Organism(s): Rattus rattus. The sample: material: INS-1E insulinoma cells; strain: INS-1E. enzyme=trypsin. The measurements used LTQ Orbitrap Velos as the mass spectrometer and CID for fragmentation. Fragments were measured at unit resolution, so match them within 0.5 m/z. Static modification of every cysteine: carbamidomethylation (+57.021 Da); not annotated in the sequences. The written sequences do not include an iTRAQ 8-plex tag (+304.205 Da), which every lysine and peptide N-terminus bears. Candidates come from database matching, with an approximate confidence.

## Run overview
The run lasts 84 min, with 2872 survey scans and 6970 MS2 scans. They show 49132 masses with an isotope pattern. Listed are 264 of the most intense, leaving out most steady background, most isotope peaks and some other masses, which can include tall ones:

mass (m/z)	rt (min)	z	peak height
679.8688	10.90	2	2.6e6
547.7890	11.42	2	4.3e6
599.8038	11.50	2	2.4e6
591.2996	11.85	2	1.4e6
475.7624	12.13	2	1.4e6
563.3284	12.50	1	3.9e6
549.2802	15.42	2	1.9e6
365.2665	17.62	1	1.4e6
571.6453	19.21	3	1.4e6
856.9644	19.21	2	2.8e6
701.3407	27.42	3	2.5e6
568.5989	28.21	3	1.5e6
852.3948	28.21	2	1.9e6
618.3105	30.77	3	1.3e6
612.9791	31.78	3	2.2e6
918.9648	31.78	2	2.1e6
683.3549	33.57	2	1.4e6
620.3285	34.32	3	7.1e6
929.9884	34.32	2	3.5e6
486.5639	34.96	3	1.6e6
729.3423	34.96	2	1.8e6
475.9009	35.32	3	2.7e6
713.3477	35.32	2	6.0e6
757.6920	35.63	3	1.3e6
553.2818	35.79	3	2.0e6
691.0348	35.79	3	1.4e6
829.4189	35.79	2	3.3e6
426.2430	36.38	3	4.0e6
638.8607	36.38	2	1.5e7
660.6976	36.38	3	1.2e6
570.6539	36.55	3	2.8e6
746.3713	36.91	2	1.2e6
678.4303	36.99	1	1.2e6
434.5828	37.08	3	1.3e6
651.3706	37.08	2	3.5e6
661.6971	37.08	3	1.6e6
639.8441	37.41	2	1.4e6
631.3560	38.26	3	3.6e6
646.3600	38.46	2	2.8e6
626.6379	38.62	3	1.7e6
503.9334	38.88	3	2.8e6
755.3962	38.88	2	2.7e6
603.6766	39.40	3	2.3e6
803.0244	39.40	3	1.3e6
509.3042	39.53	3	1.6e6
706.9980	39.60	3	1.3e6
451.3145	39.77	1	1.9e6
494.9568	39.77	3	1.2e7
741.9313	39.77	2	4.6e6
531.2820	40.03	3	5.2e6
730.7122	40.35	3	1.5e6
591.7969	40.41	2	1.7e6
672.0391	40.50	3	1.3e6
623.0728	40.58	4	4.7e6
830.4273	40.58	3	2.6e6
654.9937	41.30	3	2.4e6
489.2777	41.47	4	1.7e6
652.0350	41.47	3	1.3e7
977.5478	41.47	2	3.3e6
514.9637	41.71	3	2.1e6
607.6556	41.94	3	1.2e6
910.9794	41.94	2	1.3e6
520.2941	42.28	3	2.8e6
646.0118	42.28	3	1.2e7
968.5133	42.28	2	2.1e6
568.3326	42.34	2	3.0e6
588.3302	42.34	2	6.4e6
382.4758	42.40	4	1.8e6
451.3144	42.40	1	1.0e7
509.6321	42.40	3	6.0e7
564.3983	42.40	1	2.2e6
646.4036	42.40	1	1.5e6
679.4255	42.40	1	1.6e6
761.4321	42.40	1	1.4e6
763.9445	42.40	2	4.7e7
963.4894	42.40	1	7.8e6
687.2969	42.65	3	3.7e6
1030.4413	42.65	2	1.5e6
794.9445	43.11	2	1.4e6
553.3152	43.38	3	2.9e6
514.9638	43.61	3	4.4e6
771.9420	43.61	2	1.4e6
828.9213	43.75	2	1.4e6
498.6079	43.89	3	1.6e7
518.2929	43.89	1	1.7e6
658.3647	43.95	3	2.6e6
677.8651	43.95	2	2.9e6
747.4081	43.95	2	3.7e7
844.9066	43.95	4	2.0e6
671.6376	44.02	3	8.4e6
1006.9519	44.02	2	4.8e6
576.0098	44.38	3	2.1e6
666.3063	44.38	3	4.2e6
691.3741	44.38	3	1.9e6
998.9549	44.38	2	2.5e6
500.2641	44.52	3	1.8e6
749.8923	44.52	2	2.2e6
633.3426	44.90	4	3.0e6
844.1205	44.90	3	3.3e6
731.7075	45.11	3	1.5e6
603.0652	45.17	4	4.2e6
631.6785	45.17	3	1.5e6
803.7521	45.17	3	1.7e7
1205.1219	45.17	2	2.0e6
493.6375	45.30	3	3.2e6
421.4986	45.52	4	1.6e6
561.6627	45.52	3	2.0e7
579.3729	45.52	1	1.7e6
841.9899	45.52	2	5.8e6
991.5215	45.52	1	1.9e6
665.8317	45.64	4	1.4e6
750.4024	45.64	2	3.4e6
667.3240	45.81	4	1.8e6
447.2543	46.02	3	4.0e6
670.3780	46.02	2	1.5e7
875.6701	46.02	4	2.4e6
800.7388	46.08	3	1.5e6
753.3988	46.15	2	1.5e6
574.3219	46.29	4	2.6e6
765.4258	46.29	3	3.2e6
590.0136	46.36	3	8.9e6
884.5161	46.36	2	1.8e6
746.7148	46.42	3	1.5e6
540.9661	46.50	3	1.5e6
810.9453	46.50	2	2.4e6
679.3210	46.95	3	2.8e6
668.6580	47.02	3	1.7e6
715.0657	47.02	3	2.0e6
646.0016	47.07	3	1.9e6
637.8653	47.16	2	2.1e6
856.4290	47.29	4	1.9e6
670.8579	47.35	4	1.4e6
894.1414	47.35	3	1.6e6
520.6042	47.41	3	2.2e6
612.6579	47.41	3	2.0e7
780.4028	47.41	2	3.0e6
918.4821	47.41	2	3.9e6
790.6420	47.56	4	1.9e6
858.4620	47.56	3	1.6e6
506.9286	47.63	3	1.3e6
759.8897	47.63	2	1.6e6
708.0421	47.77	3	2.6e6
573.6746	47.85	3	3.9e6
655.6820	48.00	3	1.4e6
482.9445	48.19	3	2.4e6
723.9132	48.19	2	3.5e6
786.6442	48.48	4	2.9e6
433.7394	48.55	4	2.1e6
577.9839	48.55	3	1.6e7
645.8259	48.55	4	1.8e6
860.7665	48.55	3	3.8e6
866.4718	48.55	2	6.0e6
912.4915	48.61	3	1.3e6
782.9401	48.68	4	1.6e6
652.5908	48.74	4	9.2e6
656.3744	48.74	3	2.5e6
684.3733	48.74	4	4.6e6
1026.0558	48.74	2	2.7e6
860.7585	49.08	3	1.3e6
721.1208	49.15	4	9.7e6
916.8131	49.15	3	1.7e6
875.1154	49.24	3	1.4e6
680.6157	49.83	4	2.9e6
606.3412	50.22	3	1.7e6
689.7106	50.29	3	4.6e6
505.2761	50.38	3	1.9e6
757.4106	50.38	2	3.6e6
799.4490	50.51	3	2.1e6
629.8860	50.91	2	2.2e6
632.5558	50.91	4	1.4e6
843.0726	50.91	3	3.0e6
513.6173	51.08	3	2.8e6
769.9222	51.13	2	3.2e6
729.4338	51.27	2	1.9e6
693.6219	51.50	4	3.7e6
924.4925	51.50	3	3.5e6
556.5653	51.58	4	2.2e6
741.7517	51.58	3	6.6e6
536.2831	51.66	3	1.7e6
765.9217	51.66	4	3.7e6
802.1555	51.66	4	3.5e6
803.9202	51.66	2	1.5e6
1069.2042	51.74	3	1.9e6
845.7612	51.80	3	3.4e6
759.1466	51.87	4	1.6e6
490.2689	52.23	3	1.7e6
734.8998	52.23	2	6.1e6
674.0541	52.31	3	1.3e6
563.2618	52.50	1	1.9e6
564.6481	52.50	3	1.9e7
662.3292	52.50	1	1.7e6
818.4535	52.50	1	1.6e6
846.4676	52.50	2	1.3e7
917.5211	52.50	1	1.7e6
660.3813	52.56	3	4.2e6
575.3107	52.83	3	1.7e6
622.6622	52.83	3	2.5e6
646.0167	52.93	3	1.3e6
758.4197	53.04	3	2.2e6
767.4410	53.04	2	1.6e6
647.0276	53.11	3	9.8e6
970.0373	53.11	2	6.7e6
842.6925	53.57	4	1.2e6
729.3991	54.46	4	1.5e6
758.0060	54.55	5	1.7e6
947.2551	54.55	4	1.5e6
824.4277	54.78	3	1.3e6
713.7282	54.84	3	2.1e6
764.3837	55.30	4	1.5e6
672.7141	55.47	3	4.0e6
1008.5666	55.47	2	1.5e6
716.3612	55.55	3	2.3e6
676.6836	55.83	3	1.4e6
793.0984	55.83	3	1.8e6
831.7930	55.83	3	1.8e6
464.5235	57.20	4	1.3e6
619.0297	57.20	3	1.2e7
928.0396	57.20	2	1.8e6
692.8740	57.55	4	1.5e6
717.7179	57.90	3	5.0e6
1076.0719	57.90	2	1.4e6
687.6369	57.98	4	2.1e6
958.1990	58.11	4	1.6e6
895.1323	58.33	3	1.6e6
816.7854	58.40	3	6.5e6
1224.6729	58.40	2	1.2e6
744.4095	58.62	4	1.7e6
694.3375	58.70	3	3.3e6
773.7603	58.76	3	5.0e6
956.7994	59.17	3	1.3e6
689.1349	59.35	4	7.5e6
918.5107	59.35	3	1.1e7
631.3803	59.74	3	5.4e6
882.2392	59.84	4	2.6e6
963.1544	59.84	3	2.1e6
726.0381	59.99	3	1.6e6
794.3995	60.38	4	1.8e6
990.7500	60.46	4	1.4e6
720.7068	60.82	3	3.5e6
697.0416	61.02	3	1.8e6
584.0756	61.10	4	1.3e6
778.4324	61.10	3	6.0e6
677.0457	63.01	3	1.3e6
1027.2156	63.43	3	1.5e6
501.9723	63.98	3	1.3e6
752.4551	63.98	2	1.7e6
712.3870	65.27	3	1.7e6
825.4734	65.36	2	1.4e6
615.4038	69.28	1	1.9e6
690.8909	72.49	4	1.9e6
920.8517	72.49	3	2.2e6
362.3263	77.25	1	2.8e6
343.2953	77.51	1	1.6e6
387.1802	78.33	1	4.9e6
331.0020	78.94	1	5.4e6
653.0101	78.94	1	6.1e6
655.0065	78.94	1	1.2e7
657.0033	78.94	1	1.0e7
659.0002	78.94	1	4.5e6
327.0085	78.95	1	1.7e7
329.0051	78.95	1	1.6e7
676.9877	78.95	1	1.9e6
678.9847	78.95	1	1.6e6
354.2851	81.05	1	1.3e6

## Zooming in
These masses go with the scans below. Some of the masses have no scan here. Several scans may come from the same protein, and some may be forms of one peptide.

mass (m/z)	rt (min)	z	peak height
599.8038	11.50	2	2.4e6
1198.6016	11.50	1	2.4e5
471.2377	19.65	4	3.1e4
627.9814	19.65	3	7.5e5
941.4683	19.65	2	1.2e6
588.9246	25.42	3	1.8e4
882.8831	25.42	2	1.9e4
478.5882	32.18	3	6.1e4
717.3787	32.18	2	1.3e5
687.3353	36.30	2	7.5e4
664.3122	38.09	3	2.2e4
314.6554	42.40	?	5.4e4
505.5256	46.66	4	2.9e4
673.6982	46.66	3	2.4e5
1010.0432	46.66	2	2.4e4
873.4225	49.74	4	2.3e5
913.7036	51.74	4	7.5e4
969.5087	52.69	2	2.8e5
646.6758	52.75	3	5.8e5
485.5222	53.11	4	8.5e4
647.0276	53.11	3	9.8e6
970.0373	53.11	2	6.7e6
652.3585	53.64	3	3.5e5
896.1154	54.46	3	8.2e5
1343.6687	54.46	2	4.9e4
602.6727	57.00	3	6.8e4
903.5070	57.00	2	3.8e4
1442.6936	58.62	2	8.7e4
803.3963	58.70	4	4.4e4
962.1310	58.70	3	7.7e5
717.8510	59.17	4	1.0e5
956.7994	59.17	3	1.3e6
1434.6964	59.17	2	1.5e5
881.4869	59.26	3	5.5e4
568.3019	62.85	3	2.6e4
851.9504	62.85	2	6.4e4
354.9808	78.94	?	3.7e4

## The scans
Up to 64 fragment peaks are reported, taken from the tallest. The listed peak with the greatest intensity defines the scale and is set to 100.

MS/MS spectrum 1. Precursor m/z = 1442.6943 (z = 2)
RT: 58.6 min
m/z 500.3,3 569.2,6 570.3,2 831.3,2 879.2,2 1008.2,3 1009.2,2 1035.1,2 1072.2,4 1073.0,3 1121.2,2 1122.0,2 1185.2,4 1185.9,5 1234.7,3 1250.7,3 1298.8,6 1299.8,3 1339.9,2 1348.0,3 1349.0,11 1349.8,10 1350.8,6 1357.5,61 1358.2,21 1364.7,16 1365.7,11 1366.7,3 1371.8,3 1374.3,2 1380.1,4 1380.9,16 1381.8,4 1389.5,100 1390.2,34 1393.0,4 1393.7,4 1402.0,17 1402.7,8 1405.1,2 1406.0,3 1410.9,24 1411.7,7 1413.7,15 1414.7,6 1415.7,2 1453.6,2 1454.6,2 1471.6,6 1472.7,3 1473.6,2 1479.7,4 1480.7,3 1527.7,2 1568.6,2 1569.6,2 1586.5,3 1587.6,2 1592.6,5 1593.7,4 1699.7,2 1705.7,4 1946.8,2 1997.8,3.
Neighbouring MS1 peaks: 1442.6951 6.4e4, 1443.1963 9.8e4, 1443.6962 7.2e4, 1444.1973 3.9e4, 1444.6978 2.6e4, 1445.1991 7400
Fragment ions:
ion	m/z
y11	1357.5
y12	1471.6
y13	1586.5
b8	1298.8
b9	1413.7
b10	1527.7
b14	1946.8
y12-H2O	1453.6
y13-H2O	1568.6
b8 isotope	1299.8
b9 isotope	1414.7
y12 isotope	1472.7
y13 isotope	1587.6
Candidates: {"SQM[Oxidation]IYEIIDNSQGFYVCP[Oxidation]VER": 0.30}
Protein: Phosphoserine aminotransferase (Psat1, A0A0G2KAC0, Rattus norvegicus), if the peptide is right

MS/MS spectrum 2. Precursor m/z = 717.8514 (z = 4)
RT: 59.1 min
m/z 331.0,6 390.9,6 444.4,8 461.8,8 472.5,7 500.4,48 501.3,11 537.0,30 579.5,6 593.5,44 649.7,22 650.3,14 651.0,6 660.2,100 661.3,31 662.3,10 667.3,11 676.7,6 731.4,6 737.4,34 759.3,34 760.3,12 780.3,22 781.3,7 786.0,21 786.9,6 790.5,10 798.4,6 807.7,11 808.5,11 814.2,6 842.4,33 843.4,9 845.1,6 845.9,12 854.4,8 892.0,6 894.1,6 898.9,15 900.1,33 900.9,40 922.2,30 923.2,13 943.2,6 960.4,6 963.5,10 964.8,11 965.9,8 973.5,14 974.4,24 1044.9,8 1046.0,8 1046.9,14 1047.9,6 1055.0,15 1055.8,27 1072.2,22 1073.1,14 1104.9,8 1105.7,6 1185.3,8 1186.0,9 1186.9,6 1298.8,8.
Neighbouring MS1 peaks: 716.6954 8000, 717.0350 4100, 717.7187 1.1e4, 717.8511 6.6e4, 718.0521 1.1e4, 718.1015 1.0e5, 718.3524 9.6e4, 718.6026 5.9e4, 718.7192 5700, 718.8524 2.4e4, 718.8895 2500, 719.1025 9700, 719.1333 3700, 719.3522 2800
Fragment ions:
ion	m/z
y4	500.4
y5	660.2
y6	759.3
y7	922.2
y7++	461.8
y13++	786.0
y14++	842.4
y15++	898.9
y16++	963.5
y17++	1044.9
b3	667.3
b4	780.3
b5	943.2
b6++	537.0
b7++	593.5
b8	1298.8
b11++	807.7
b13++	900.1
b14++	974.4
b15++	1055.8
b16++	1104.9
b14-H2O++	964.8
b17++ or b7	1185.3
y4 isotope	501.3
y5 isotope	661.3
y6 isotope	760.3
b4 isotope	781.3
y7 isotope	923.2
Candidates: {"SQM[Oxidation]IYEIIDNSQGFYVCPVER": 0.99}
Protein: Phosphoserine aminotransferase (Psat1, A0A0G2KAC0, Rattus norvegicus)

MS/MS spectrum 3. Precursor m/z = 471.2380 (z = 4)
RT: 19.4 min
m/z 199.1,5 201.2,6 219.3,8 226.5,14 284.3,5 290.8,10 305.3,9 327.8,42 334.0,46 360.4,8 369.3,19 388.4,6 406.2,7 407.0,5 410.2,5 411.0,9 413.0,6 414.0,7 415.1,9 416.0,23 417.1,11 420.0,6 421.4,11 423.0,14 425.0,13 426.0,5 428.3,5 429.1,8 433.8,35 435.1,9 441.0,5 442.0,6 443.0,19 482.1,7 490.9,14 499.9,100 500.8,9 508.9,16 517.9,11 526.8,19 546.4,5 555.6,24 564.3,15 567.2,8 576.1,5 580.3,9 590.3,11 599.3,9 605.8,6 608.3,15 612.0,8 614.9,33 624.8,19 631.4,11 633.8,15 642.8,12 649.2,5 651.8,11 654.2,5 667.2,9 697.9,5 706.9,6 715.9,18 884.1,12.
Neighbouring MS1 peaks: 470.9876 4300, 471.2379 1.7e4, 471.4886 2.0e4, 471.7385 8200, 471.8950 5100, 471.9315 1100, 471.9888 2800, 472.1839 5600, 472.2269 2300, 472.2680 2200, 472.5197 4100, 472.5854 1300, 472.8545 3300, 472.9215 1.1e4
Fragment ions:
ion	m/z
y2	580.3
y2++	290.8
y3	667.2
y4++	416.0
y6++	499.9
y7++	564.3
y8++	614.9
y10++	715.9
b2	567.2
b3	654.2
b3++	327.8
b7++	526.8
b8++	608.3
b9++	651.8
b5-H2O++	433.8
b7-H2O++	517.9
b8-H2O++	599.3
b9-H2O++	642.8
Candidates: {"M[Oxidation]DSTEPAYSEK": 0.99}
Protein: Elongation factor 1-alpha 2 (Eef1a2, P62632, Rattus norvegicus)

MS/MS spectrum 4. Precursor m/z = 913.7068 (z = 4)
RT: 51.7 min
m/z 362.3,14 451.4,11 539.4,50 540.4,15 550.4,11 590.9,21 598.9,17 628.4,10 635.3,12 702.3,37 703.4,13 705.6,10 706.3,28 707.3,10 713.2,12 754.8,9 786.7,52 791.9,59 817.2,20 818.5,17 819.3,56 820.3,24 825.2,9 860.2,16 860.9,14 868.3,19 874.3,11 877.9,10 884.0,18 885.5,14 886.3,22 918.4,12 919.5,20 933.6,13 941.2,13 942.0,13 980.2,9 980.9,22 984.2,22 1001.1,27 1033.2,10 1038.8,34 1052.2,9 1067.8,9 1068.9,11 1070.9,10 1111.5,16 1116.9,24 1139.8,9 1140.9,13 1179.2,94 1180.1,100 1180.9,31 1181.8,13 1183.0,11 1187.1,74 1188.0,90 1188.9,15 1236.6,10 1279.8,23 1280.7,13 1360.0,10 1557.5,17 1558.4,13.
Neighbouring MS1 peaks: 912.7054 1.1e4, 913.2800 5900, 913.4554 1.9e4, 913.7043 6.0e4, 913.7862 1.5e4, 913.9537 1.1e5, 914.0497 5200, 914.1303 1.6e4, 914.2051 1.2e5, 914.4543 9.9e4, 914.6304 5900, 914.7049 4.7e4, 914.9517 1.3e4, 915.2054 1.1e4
Fragment ions:
ion	m/z
y5	539.4
y6	702.3
y7	817.2
y15++	877.9
y18++	1179.2
y18+++	786.7
b4	635.3
b5	706.3
b6	819.3
b7	918.4
b23++	1557.5
y8-H2O	886.3
y5 isotope	540.4
y6 isotope	703.4
b5 isotope	707.3
b6 isotope	820.3
Candidates: {"SGDAAIVDM[Dioxidation]VP[Oxidation]GKPMCVESFSDYPPLGR": 0.25, "SGDAAIVDM[Dioxidation]VPGKPM[Oxidation]CVESFSDYPPLGR": 0.10}
Protein: Elongation factor 1-alpha 1 (Eef1a1, P62630, Rattus norvegicus), if the peptide is right

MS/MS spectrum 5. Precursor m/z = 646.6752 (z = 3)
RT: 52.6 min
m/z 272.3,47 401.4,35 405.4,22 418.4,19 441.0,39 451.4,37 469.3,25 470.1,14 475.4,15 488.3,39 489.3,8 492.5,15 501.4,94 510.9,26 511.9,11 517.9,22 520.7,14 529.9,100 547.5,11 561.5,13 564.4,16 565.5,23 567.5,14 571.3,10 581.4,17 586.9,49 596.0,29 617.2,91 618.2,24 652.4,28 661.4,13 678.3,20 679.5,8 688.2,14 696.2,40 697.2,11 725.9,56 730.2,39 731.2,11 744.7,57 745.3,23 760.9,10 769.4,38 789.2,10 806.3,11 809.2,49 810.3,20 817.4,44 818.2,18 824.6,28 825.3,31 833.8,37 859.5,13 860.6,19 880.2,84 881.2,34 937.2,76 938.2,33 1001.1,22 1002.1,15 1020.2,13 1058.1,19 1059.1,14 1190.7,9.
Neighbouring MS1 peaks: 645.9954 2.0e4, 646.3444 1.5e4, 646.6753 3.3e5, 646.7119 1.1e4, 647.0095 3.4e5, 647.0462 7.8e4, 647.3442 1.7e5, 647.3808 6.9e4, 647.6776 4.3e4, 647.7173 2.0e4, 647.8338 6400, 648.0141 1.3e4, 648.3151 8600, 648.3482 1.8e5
Fragment ions:
ion	m/z
y2	272.3
y3	401.4
y4	488.3
y5	617.2
y6	730.2
y7	817.4
y9++	501.4
y10++	529.9
y11++	565.5
y14++	760.9
b2	581.4
b3	696.2
b4	809.2
b5	880.2
b6	937.2
b7++	517.9
b8++	561.5
b10++	661.4
b11++	725.9
b12++	769.4
b13++	833.8
b3-H2O	678.3
b10-H2O++	652.4
y4 isotope	489.3
y5 isotope	618.2
b3 isotope	697.2
y6 isotope	731.2
b4 isotope	810.3
y7 isotope	818.2
b5 isotope	881.2
b6 isotope	938.2
Candidates: {"LYDLAGPSSLESEPR": 0.99}
Protein: ARFGEF family member 3 (Arfgef3, A0A8I5ZMK5, Rattus norvegicus)

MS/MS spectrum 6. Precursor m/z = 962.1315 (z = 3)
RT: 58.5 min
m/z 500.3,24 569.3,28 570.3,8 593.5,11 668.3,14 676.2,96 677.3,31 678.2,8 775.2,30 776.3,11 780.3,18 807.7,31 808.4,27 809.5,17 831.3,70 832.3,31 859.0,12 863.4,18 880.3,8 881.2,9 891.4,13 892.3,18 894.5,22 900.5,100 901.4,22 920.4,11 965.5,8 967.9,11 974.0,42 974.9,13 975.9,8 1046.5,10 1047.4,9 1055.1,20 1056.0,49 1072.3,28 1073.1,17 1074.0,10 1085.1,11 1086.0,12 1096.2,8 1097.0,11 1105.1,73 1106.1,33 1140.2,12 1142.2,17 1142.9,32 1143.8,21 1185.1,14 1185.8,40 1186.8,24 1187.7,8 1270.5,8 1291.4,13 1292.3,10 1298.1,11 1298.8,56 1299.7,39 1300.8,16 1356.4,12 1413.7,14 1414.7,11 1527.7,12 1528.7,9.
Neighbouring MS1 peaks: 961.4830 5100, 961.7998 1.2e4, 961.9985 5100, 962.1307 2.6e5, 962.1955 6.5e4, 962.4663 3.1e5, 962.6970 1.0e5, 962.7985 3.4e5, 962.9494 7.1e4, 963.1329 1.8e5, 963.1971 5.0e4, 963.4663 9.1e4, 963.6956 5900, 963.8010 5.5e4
Compared with scan 2, this peptide measures about 16.00 Da heavier. Recurring here: that scan's b4, b8, b11++, b13++, b14++, b15++ and b16++. Shifted by that mass: that scan's y5 to 676.2, y6 to 775.2.
Fragment ions:
ion	m/z
y5	676.2
y6	775.2
y10	1270.5
b4	780.3
b8	1298.8
b9	1413.7
b10	1527.7
b11++	807.7
b13++	900.5
b14++	974.0
b15++	1056.0
b16++	1105.1
b17++	1185.1
b19++	1291.4
y7-H2O	920.4
b13-H2O++	891.4
b15-H2O++	1046.5
b16-H2O++	1096.2
y5 isotope	677.3
y6 isotope	776.3
b8 isotope	1299.7
b9 isotope	1414.7
b10 isotope	1528.7
Candidates: {"SQM[Oxidation]IYEIIDNSQGFYVCP[Oxidation]VER": 0.70}
Protein: Phosphoserine aminotransferase (Psat1, A0A0G2KAC0, Rattus norvegicus), if the peptide is right

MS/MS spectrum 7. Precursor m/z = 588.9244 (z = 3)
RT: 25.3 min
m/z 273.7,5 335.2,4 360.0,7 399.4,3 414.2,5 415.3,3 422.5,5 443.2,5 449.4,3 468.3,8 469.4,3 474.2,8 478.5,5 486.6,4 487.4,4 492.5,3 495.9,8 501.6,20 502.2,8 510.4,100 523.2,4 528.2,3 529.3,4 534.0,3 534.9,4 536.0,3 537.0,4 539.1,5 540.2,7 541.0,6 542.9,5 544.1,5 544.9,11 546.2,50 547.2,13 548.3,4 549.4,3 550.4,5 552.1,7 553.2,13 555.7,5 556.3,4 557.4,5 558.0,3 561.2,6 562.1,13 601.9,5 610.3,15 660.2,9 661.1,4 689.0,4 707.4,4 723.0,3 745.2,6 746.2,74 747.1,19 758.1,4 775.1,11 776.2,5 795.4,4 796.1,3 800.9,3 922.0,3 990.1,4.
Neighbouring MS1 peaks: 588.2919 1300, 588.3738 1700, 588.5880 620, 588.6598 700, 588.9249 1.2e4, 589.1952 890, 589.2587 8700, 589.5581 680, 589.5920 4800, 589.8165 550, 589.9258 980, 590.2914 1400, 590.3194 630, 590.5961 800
Fragment ions:
ion	m/z
y4	546.2
y5	660.2
y6	775.1
y8++	510.4
b1	468.3
b3	746.2
b6++	553.2
b7++	610.3
y8-NH3++ or y8-H2O++	501.6
b1 isotope	469.4
y4 isotope	547.2
y5 isotope	661.1
b3 isotope	747.1
y6 isotope	776.2
Candidates: {"YDYPM[Oxidation]DNPNCR": 0.99}
Protein: Phosphatidylinositol 4-kinase type 2-alpha (Pi4k2a, Q99M64, Rattus norvegicus)

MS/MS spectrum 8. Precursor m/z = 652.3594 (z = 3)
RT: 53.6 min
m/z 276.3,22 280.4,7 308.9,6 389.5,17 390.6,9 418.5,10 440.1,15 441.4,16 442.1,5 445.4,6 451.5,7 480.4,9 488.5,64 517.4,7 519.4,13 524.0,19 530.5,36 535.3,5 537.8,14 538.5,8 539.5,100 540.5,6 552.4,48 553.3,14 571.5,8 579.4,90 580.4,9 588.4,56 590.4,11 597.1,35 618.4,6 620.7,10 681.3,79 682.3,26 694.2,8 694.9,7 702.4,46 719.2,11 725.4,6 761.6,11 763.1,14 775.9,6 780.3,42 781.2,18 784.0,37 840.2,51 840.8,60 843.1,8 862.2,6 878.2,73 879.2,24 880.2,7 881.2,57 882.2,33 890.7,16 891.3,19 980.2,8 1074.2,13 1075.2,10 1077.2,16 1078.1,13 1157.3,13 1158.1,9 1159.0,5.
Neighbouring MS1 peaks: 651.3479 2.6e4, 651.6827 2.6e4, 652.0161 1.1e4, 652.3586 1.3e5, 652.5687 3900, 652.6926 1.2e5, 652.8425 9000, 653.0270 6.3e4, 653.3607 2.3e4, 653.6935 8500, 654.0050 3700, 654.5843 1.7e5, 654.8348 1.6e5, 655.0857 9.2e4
Fragment ions: -
Candidates: unknown

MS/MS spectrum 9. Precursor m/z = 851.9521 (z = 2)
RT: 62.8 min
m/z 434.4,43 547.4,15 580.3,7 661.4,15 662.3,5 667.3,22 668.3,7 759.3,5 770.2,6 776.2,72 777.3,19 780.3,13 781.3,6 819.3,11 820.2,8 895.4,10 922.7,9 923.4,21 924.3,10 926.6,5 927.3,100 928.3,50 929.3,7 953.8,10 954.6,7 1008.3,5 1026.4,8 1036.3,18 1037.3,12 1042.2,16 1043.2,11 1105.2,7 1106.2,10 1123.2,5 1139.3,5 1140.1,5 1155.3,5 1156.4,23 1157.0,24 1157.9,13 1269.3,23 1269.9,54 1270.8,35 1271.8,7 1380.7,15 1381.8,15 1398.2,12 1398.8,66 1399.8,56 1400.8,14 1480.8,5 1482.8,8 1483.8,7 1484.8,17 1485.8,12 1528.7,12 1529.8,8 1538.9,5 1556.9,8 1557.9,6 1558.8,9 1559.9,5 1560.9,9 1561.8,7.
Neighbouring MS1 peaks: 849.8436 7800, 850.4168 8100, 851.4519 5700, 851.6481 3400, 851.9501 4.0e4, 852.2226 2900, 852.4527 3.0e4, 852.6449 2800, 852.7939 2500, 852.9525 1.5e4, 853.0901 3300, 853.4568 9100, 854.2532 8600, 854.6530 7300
Fragment ions:
ion	m/z
y4	580.3
y5	667.3
y6	780.3
y7	927.3
y8	1042.2
y9	1156.4
y10	1269.9
b1	434.4
b2	547.4
b3	661.4
b4	776.2
b5	923.4
b6	1036.3
b10	1528.7
b4-NH3	759.3
b9-H2O	1381.8
b3 isotope	662.3
y5 isotope	668.3
b4 isotope	777.3
y6 isotope	781.3
b5 isotope	924.3
y7 isotope	928.3
b6 isotope	1037.3
y8 isotope	1043.2
y10 isotope	1270.8
b10 isotope	1529.8
Candidates: {"ELNDFISYLQ[Deamidated]R": 0.95}
Protein: Protein disulfide-isomerase A3 (Pdia3, P11598, Rattus norvegicus)

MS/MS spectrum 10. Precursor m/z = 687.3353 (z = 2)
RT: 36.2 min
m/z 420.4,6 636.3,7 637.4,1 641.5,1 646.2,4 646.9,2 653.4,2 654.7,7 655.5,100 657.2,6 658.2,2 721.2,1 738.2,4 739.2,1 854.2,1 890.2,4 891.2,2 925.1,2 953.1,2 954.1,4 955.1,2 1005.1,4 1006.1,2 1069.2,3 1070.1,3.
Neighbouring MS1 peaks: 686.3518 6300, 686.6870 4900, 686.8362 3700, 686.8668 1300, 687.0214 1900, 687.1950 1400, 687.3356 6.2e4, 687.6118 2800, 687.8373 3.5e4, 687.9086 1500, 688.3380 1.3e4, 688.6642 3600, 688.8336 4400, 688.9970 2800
Fragment ions:
ion	m/z
y5	738.2
y7	954.1
b3	636.3
b4	854.2
b3 isotope	637.4
y5 isotope	739.2
y7 isotope	955.1
Candidates: {"DTDW[Dioxidation]VM[Oxidation]VR": 0.40}
Protein: Phosphatidylinositol 4-kinase type 2-alpha (Pi4k2a, Q99M64, Rattus norvegicus), if the peptide is right

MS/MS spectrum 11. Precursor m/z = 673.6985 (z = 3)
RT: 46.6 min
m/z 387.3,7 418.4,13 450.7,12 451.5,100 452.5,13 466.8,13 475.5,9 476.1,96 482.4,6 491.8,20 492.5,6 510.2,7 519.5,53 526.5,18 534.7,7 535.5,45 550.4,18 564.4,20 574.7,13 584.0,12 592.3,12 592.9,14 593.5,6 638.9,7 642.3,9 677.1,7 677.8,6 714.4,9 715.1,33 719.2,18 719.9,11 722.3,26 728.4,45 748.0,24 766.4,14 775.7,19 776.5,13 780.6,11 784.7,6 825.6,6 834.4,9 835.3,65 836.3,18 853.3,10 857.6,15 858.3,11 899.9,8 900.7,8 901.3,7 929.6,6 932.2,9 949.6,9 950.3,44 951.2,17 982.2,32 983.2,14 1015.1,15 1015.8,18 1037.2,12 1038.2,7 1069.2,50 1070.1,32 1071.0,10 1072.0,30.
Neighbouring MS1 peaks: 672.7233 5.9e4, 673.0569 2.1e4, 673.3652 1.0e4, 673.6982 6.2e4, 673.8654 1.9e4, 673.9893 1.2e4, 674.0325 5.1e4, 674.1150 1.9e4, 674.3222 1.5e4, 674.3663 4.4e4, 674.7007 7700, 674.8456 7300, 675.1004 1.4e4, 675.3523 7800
Fragment ions:
ion	m/z
y2	564.4
y4	766.4
y5	853.3
y6	950.3
y6++	476.1
y7++	519.5
y8++	592.9
b4	722.3
b5	835.3
b6	982.2
b6++	491.8
b7++	535.5
b11++	728.4
b12++	784.7
y7-H2O++	510.2
b8-H2O++	574.7
b8++ or y8-H2O++	584.0
b5 isotope	836.3
y6 isotope	951.2
b6 isotope	983.2
Candidates: {"DSTNIFSPSDSLK": 0.99}
Protein: Ataxin-10 (Atxn10, Q9ER24, Rattus norvegicus)

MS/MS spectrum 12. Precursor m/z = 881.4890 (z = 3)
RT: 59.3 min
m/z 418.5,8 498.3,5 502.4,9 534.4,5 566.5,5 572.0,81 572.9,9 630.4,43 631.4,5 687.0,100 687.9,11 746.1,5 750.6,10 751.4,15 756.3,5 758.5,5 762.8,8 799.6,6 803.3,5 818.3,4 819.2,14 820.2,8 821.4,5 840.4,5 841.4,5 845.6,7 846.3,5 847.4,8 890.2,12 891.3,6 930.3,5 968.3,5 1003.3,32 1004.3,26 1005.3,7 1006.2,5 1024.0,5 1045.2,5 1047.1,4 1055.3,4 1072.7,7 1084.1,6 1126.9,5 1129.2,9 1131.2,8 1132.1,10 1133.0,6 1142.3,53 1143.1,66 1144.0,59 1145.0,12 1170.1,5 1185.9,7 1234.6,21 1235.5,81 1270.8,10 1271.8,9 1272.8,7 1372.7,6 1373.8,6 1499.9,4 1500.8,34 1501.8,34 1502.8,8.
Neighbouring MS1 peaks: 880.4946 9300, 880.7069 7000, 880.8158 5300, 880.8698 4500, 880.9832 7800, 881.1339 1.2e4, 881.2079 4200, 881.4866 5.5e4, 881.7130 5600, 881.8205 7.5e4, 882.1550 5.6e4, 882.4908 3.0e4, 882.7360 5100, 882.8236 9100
Fragment ions:
ion	m/z
y9	1045.2
y10	1142.3
y10++	572.0
y13++	756.3
b6	890.2
b7	1003.3
b7++	502.4
b8	1131.2
b9++	630.4
b10	1372.7
b10++	687.0
b11	1500.8
b11++	750.6
b20++	1234.6
y8-H2O	930.3
y7 or b5	819.2
b6 isotope	891.3
b7 isotope	1004.3
b10 isotope	1373.8
b11 isotope	1501.8
Candidates: {"ISGQEAIQQLQPPEDGLFLVR": 0.90}
Protein: Megakaryocyte-associated tyrosine-protein kinase (Matk, P41243, Rattus norvegicus)

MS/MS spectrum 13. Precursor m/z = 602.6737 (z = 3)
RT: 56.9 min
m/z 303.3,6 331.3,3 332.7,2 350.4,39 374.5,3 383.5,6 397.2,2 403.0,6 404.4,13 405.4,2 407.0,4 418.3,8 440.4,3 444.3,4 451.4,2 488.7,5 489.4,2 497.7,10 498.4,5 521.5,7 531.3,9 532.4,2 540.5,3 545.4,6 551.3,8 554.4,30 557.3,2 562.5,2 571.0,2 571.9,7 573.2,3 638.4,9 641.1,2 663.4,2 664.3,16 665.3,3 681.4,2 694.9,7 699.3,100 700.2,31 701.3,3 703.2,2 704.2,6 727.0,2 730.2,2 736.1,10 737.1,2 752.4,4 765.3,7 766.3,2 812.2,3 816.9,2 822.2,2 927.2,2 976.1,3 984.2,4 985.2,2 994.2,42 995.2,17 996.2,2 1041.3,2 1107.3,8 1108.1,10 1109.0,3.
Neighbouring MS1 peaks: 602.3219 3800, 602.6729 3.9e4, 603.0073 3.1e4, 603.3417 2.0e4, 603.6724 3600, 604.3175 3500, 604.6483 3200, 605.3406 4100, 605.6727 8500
Fragment ions:
ion	m/z
y3	303.3
y4	418.3
y5	531.3
y7	699.3
y7++	350.4
y8++	407.0
y11++	521.5
y12++	571.9
b1	404.4
b2	551.3
b3	664.3
b7++	497.7
b8++	554.4
b10++	638.4
b11++	694.9
b12++	752.4
b1 isotope	405.4
y5 isotope	532.4
b3 isotope	665.3
y7 isotope	700.2
Candidates: {"VFLTGGDLPALDGAR": 0.99}
Protein: Gamma-aminobutyric acid type B receptor subunit 1 (Gabbr1, Q9Z0U4, Rattus norvegicus)

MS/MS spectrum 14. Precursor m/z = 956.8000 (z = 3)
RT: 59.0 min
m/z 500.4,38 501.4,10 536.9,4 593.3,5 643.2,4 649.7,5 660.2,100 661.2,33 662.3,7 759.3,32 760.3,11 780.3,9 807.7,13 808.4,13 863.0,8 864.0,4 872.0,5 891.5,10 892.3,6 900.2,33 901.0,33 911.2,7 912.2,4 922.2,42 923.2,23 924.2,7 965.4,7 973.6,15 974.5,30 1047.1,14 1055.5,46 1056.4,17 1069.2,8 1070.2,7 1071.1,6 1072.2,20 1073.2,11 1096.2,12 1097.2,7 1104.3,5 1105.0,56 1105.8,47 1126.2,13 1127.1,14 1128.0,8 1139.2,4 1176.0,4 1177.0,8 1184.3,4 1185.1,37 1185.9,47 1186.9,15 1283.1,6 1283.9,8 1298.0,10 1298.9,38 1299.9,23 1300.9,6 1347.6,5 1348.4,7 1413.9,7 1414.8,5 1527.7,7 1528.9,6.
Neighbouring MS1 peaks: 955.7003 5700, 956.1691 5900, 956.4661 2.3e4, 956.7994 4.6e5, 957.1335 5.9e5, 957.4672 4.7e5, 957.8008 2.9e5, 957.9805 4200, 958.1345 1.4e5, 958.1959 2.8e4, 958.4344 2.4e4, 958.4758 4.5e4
Same neutral mass as scan 2, at another charge and at about the same time. Recurring here: that scan's b13++, b14++, b15++, b16++, y4, y5, y6 and y7.
Fragment ions:
ion	m/z
y4	500.4
y5	660.2
y6	759.3
y7	922.2
y8	1069.2
y9	1126.2
b4	780.3
b6	1072.2
b10	1527.7
b11++	807.7
b12++	872.0
b13++	900.2
b14++	974.5
b15++	1055.5
b16++	1105.0
b17++	1185.1
b19++	1283.1
b20++	1347.6
y5-NH3	643.2
b12-H2O++	863.0
b13-H2O++	891.5
b16-H2O++	1096.2
b17-H2O++	1176.0
y4 isotope	501.4
y5 isotope	661.2
y6 isotope	760.3
y7 isotope	923.2
b6 isotope	1073.2
b10 isotope	1528.9
Candidates: {"SQM[Oxidation]IYEIIDNSQGFYVCPVER": 0.99}
Protein: Phosphoserine aminotransferase (Psat1, A0A0G2KAC0, Rattus norvegicus)

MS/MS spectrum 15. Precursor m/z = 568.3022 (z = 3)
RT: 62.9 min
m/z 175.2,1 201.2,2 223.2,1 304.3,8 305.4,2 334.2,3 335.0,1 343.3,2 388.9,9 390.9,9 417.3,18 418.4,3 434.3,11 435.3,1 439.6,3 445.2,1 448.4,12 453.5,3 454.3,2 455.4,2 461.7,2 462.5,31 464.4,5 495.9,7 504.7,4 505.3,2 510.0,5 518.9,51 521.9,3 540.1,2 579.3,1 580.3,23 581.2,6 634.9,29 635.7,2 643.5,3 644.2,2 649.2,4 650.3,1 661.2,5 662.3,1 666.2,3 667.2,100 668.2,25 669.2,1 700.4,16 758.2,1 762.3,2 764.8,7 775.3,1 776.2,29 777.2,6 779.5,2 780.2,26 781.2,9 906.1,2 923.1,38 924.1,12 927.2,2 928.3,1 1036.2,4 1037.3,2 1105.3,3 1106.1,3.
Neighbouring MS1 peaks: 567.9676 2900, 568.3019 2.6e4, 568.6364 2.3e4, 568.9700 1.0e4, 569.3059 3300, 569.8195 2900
The same neutral mass as scan 9, in a different charge state and at about the same time. Shared peaks include scan 9's b1, b3, b4, b5, y4, y5, y6 and y7.
Fragment ions:
ion	m/z
y2	304.3
y3	417.3
y4	580.3
y5	667.2
y5++	334.2
y6	780.2
y6++	390.9
y7	927.2
y7++	464.4
y8++	521.9
b1	434.3
b3	661.2
b4	776.2
b4++	388.9
b5	923.1
b5++	462.5
b6++	518.9
b9++	700.4
b10++	764.8
b8-H2O++	634.9
y3 isotope	418.4
b1 isotope	435.3
y4 isotope	581.2
b3 isotope	662.3
y5 isotope	668.2
b4 isotope	777.2
y6 isotope	781.2
b5 isotope	924.1
y7 isotope	928.3
Candidates: {"ELNDFISYLQ[Deamidated]R": 0.99}
Protein: Protein disulfide-isomerase A3 (Pdia3, P11598, Rattus norvegicus)

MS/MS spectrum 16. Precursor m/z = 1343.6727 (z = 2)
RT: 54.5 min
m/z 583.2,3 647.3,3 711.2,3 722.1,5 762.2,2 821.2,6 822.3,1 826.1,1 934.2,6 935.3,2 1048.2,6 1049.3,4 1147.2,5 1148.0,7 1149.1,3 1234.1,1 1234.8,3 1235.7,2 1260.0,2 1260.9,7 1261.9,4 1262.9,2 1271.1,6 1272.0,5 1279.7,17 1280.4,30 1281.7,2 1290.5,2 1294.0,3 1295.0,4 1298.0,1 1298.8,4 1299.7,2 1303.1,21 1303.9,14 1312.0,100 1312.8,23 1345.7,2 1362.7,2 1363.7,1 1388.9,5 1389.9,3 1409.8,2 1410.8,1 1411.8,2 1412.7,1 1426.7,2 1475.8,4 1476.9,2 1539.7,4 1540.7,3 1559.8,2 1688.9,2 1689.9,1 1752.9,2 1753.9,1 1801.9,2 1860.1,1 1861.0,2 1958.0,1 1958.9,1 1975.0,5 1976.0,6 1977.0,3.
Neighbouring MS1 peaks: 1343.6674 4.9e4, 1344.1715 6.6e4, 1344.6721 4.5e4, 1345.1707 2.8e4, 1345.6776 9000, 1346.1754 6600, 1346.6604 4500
Fragment ions:
ion	m/z
y5	711.2
y13	1539.7
y20++	1148.0
b5	821.2
b9	1260.9
b10	1388.9
b12	1559.8
b15	1861.0
b5 isotope	822.3
b9 isotope	1261.9
b10 isotope	1389.9
y13 isotope	1540.7
Candidates: {"SSNEVLNVIQGNTTVDELM[Oxidation]M[Oxidation]R": 0.99}
Protein: FAS-associated factor 1 (Faf1, Q924K2, Rattus norvegicus)

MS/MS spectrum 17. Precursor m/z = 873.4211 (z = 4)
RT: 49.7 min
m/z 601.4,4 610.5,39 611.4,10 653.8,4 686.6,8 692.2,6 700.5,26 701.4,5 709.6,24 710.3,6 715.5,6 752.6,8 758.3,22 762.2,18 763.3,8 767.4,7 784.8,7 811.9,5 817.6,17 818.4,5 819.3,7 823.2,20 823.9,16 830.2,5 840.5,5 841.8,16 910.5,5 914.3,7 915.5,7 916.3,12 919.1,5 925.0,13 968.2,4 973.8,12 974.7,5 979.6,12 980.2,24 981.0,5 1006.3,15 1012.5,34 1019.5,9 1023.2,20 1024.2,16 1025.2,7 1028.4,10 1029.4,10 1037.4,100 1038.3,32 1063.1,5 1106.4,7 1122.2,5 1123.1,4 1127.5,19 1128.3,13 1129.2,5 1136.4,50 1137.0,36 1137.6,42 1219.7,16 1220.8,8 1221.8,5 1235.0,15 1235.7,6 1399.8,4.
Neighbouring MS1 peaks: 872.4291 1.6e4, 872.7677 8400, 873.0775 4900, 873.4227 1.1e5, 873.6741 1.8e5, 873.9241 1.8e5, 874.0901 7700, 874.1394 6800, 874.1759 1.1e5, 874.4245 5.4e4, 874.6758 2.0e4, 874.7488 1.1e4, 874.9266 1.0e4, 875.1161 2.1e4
Fragment ions:
ion	m/z
y6	762.2
y8	1023.2
y10	1219.7
y10++	610.5
b7	1019.5
b13++	823.2
b15++	916.3
b16++	980.2
b17++	1037.4
b19++	1136.4
b21++	1235.0
y8-NH3	1006.3
b17-H2O++	1028.4
b19-H2O++	1127.5
y6 isotope	763.3
y8 isotope	1024.2
y10 isotope	1220.8
Candidates: {"EISSIANTHGDSEANQDPTPVCTPTFLER": 0.90}
Protein: MKI67 FHA domain-interacting nucleolar phosphoprotein (Nifk, Q5RJM0, Rattus norvegicus)

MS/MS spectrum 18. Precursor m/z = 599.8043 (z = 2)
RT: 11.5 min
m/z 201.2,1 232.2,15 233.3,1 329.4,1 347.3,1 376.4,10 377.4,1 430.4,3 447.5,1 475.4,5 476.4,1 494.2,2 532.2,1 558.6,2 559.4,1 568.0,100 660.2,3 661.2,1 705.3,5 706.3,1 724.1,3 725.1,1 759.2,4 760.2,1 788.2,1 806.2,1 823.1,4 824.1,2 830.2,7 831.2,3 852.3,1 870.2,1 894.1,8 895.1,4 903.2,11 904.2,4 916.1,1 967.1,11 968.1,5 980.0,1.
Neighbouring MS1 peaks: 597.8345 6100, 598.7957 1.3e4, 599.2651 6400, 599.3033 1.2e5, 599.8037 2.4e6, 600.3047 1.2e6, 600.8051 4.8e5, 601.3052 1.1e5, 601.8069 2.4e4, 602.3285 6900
Fragment ions:
ion	m/z
y2	232.2
y4	494.2
y6	724.1
y7	823.1
b1	376.4
b2	475.4
b4	705.3
b1 isotope	377.4
b2 isotope	476.4
y6 isotope	725.1
y7 isotope	824.1
Candidates: {"AVTEM[Oxidation]N[Deamidated]GR": 0.99}
Protein: Polyadenylate-binding protein 1 (Pabpc1, Q9EPH8, Rattus norvegicus)

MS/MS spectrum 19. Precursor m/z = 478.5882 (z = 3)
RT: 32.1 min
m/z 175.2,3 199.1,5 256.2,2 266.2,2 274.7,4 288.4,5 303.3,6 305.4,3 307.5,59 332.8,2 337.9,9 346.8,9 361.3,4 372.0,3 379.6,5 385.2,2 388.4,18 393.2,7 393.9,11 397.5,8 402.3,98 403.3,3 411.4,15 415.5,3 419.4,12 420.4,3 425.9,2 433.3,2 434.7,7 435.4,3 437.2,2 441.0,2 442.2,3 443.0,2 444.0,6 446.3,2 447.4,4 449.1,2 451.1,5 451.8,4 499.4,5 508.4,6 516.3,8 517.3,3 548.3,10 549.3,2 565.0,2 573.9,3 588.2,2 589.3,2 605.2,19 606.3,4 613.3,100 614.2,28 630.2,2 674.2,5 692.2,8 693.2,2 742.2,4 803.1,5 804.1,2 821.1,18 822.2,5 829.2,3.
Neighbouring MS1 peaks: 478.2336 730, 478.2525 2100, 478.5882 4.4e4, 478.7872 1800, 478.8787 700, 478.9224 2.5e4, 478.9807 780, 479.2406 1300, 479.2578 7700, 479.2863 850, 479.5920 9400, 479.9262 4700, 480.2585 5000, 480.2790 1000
Fragment ions:
ion	m/z
y1	175.2
y4	516.3
y5	613.3
y5++	307.5
b1	419.4
b2	548.3
b3	605.2
b4	692.2
b4++	346.8
b5	821.1
b5++	411.4
b5-H2O++	402.3
b1 isotope	420.4
b2 isotope	549.3
b3 isotope	606.3
y5 isotope	614.2
b4 isotope	693.2
b5 isotope	822.2
Candidates: {"NEGSEPDLIR": 0.99}
Protein: Syntaxin-8 (Stx8, Q9Z2Q7, Rattus norvegicus)

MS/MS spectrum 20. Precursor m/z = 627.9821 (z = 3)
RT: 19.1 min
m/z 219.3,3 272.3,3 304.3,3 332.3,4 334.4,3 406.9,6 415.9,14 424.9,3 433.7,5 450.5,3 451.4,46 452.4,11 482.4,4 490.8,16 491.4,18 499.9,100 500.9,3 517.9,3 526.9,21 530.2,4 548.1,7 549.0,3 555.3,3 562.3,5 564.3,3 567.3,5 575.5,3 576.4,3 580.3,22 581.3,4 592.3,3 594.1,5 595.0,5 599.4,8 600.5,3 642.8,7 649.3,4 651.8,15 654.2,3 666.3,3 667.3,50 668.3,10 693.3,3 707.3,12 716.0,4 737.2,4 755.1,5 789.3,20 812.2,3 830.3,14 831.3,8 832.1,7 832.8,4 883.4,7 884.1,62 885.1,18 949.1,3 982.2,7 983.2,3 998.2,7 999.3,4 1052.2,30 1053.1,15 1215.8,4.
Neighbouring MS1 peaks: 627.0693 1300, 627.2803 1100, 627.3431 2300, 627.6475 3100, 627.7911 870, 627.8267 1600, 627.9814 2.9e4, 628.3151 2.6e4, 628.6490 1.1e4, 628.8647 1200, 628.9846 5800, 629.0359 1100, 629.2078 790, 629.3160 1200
Same neutral mass as scan 3, in a different charge state and at about the same time. Recurring here: that scan's b3, b7++, b9++, y2, y3, y4++, y6++ and y7++.
Fragment ions:
ion	m/z
y2	580.3
y3	667.3
y4	830.3
y4++	415.9
y6++	499.9
y7++	564.3
b2	567.3
b3	654.2
b4	755.1
b5	884.1
b6++	491.4
b7	1052.2
b7++	526.9
b9++	651.8
y2-H2O	562.3
y4-H2O	812.2
b4-H2O	737.2
y5++ or y1	451.4
b10-H2O++ or y10-NH3++	707.3
y2 isotope	581.3
y3 isotope	668.3
y4 isotope	831.3
b5 isotope	885.1
b7 isotope	1053.1
Candidates: {"M[Oxidation]DSTEPAYSEK": 0.99}
Protein: Elongation factor 1-alpha 2 (Eef1a2, P62632, Rattus norvegicus)

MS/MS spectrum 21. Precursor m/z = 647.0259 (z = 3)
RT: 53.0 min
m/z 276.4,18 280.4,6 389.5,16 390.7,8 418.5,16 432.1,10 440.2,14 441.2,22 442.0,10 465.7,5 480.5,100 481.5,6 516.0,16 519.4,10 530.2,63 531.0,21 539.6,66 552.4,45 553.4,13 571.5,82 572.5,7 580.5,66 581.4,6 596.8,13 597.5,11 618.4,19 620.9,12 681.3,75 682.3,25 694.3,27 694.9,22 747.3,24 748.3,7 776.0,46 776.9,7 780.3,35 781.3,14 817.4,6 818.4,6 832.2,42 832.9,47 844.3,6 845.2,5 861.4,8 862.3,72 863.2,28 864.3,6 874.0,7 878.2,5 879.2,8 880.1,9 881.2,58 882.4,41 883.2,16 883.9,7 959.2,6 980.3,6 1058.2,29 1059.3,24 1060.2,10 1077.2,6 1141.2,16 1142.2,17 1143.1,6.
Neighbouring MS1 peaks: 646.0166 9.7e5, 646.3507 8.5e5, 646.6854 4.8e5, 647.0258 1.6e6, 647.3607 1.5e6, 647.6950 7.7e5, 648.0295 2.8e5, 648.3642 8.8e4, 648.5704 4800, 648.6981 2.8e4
Fragment ions:
ion	m/z
y4	552.4
y5	681.3
y6	780.3
y7	881.2
y7++	441.2
y8	980.3
y9++	539.6
y10++	596.8
b3	618.4
b4	747.3
b5	862.3
b6	959.2
b8++	580.5
b10++	694.3
b11++	776.0
b12++	832.9
b5-H2O	844.3
b8-H2O++	571.5
b9-H2O++	620.9
b13-H2O++	874.0
b7++ or y9-H2O++	530.2
y4 isotope	553.4
y5 isotope	682.3
b4 isotope	748.3
y6 isotope	781.3
b5 isotope	863.2
y7 isotope	882.4
Candidates: {"LTVEDPVTVEYITR": 0.99}
Protein: Proteasome subunit alpha type (Psma7, A0A8I6ASC7, Rattus norvegicus)

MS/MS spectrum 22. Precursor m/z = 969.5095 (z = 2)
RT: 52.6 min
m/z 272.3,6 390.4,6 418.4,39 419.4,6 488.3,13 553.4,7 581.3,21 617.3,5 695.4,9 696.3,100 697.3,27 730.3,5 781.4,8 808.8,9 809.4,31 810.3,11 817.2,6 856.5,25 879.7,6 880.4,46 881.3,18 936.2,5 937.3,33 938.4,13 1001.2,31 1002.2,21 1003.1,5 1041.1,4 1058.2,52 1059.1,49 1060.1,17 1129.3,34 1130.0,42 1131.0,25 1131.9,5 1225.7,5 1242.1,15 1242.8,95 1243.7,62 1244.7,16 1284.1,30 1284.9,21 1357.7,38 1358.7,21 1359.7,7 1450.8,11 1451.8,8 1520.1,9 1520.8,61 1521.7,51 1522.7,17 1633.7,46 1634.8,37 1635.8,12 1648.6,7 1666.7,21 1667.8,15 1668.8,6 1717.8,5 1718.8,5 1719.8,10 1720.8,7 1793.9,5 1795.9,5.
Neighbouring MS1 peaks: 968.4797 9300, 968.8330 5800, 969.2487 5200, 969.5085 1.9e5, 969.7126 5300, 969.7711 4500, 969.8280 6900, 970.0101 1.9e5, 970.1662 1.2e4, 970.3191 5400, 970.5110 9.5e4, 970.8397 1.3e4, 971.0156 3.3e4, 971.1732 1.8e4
The same neutral mass as scan 5, in a different charge state and at about the same time. The peaks in common include that scan's b4, b5, b6, y2, y4, y5, y6 and y7.
Fragment ions:
ion	m/z
y2	272.3
y4	488.3
y5	617.3
y6	730.3
y7	817.2
y9	1001.2
y10	1058.2
y11	1129.3
y12	1242.8
y13	1357.7
y14	1520.8
b1	418.4
b2	581.3
b3	696.3
b4	809.4
b5	880.4
b6	937.3
b11	1450.8
b13	1666.7
y12-NH3	1225.7
b13-H2O	1648.6
a1	390.4
a2	553.4
a4	781.4
b1 isotope	419.4
b3 isotope	697.3
b4 isotope	810.3
b5 isotope	881.3
b6 isotope	938.4
y9 isotope	1002.2
y12 isotope	1243.7
y13 isotope	1358.7
b11 isotope	1451.8
y14 isotope	1521.7
b13 isotope	1667.8
Candidates: {"LYDLAGPSSLESEPR": 0.99}
Protein: ARFGEF family member 3 (Arfgef3, A0A8I5ZMK5, Rattus norvegicus)

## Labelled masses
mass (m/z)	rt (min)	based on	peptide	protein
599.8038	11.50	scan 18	AVTEM[Oxidation]N[Deamidated]GR	Pabpc1
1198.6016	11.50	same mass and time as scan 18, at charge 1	AVTEM[Oxidation]N[Deamidated]GR	Pabpc1
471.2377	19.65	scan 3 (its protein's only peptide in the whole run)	M[Oxidation]DSTEPAYSEK	Eef1a2 (rests on one peptide)
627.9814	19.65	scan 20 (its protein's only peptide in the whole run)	M[Oxidation]DSTEPAYSEK	Eef1a2 (rests on one peptide)
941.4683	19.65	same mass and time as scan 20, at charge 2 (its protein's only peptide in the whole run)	M[Oxidation]DSTEPAYSEK	Eef1a2 (rests on one peptide)
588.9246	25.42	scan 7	YDYPM[Oxidation]DNPNCR	Pi4k2a
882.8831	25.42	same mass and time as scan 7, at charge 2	YDYPM[Oxidation]DNPNCR	Pi4k2a
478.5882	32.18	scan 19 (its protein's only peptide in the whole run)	NEGSEPDLIR	Stx8 (rests on one peptide)
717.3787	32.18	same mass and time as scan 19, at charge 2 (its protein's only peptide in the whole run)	NEGSEPDLIR	Stx8 (rests on one peptide)
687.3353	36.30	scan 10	DTDW[Dioxidation]VM[Oxidation]VR (only a guess)	Pi4k2a, if the peptide is right
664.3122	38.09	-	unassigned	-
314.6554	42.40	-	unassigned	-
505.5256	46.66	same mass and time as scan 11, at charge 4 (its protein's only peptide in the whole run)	DSTNIFSPSDSLK	Atxn10 (rests on one peptide)
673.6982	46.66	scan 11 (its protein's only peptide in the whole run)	DSTNIFSPSDSLK	Atxn10 (rests on one peptide)
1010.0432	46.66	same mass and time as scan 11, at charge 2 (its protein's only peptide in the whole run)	DSTNIFSPSDSLK	Atxn10 (rests on one peptide)
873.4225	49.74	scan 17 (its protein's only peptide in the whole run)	EISSIANTHGDSEANQDPTPVCTPTFLER	Nifk (rests on one peptide)
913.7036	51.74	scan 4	SGDAAIVDM[Dioxidation]VP[Oxidation]GKPMCVESFSDYPPLGR (only a guess)	Eef1a1, if the peptide is right
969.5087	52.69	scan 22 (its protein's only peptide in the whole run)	LYDLAGPSSLESEPR	Arfgef3 (rests on one peptide)
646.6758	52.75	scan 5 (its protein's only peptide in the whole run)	LYDLAGPSSLESEPR	Arfgef3 (rests on one peptide)
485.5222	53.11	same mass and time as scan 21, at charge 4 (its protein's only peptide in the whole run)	LTVEDPVTVEYITR	Psma7 (rests on one peptide)
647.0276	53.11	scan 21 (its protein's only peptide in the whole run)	LTVEDPVTVEYITR	Psma7 (rests on one peptide)
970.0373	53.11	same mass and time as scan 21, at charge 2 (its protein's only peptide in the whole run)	LTVEDPVTVEYITR	Psma7 (rests on one peptide)
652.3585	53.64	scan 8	unassigned	-
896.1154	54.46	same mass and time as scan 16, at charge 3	SSNEVLNVIQGNTTVDELM[Oxidation]M[Oxidation]R	Faf1
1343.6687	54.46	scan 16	SSNEVLNVIQGNTTVDELM[Oxidation]M[Oxidation]R	Faf1
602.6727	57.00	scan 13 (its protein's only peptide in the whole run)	VFLTGGDLPALDGAR	Gabbr1 (rests on one peptide)
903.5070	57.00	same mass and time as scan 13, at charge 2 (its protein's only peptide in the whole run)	VFLTGGDLPALDGAR	Gabbr1 (rests on one peptide)
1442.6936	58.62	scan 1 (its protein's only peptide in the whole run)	SQM[Oxidation]IYEIIDNSQGFYVCP[Oxidation]VER (only a guess)	Psat1, if the peptide is right (rests on one peptide)
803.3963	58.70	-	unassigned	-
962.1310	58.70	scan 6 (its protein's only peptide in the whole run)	SQM[Oxidation]IYEIIDNSQGFYVCP[Oxidation]VER (uncertain)	Psat1, if the peptide is right (rests on one peptide)
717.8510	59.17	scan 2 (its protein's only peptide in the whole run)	SQM[Oxidation]IYEIIDNSQGFYVCPVER	Psat1 (rests on one peptide)
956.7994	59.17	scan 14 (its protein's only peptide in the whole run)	SQM[Oxidation]IYEIIDNSQGFYVCPVER	Psat1 (rests on one peptide)
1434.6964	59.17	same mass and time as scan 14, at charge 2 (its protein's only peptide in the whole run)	SQM[Oxidation]IYEIIDNSQGFYVCPVER	Psat1 (rests on one peptide)
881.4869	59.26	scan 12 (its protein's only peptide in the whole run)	ISGQEAIQQLQPPEDGLFLVR	Matk (rests on one peptide)
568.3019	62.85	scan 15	ELNDFISYLQ[Deamidated]R	Pdia3
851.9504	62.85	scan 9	ELNDFISYLQ[Deamidated]R	Pdia3
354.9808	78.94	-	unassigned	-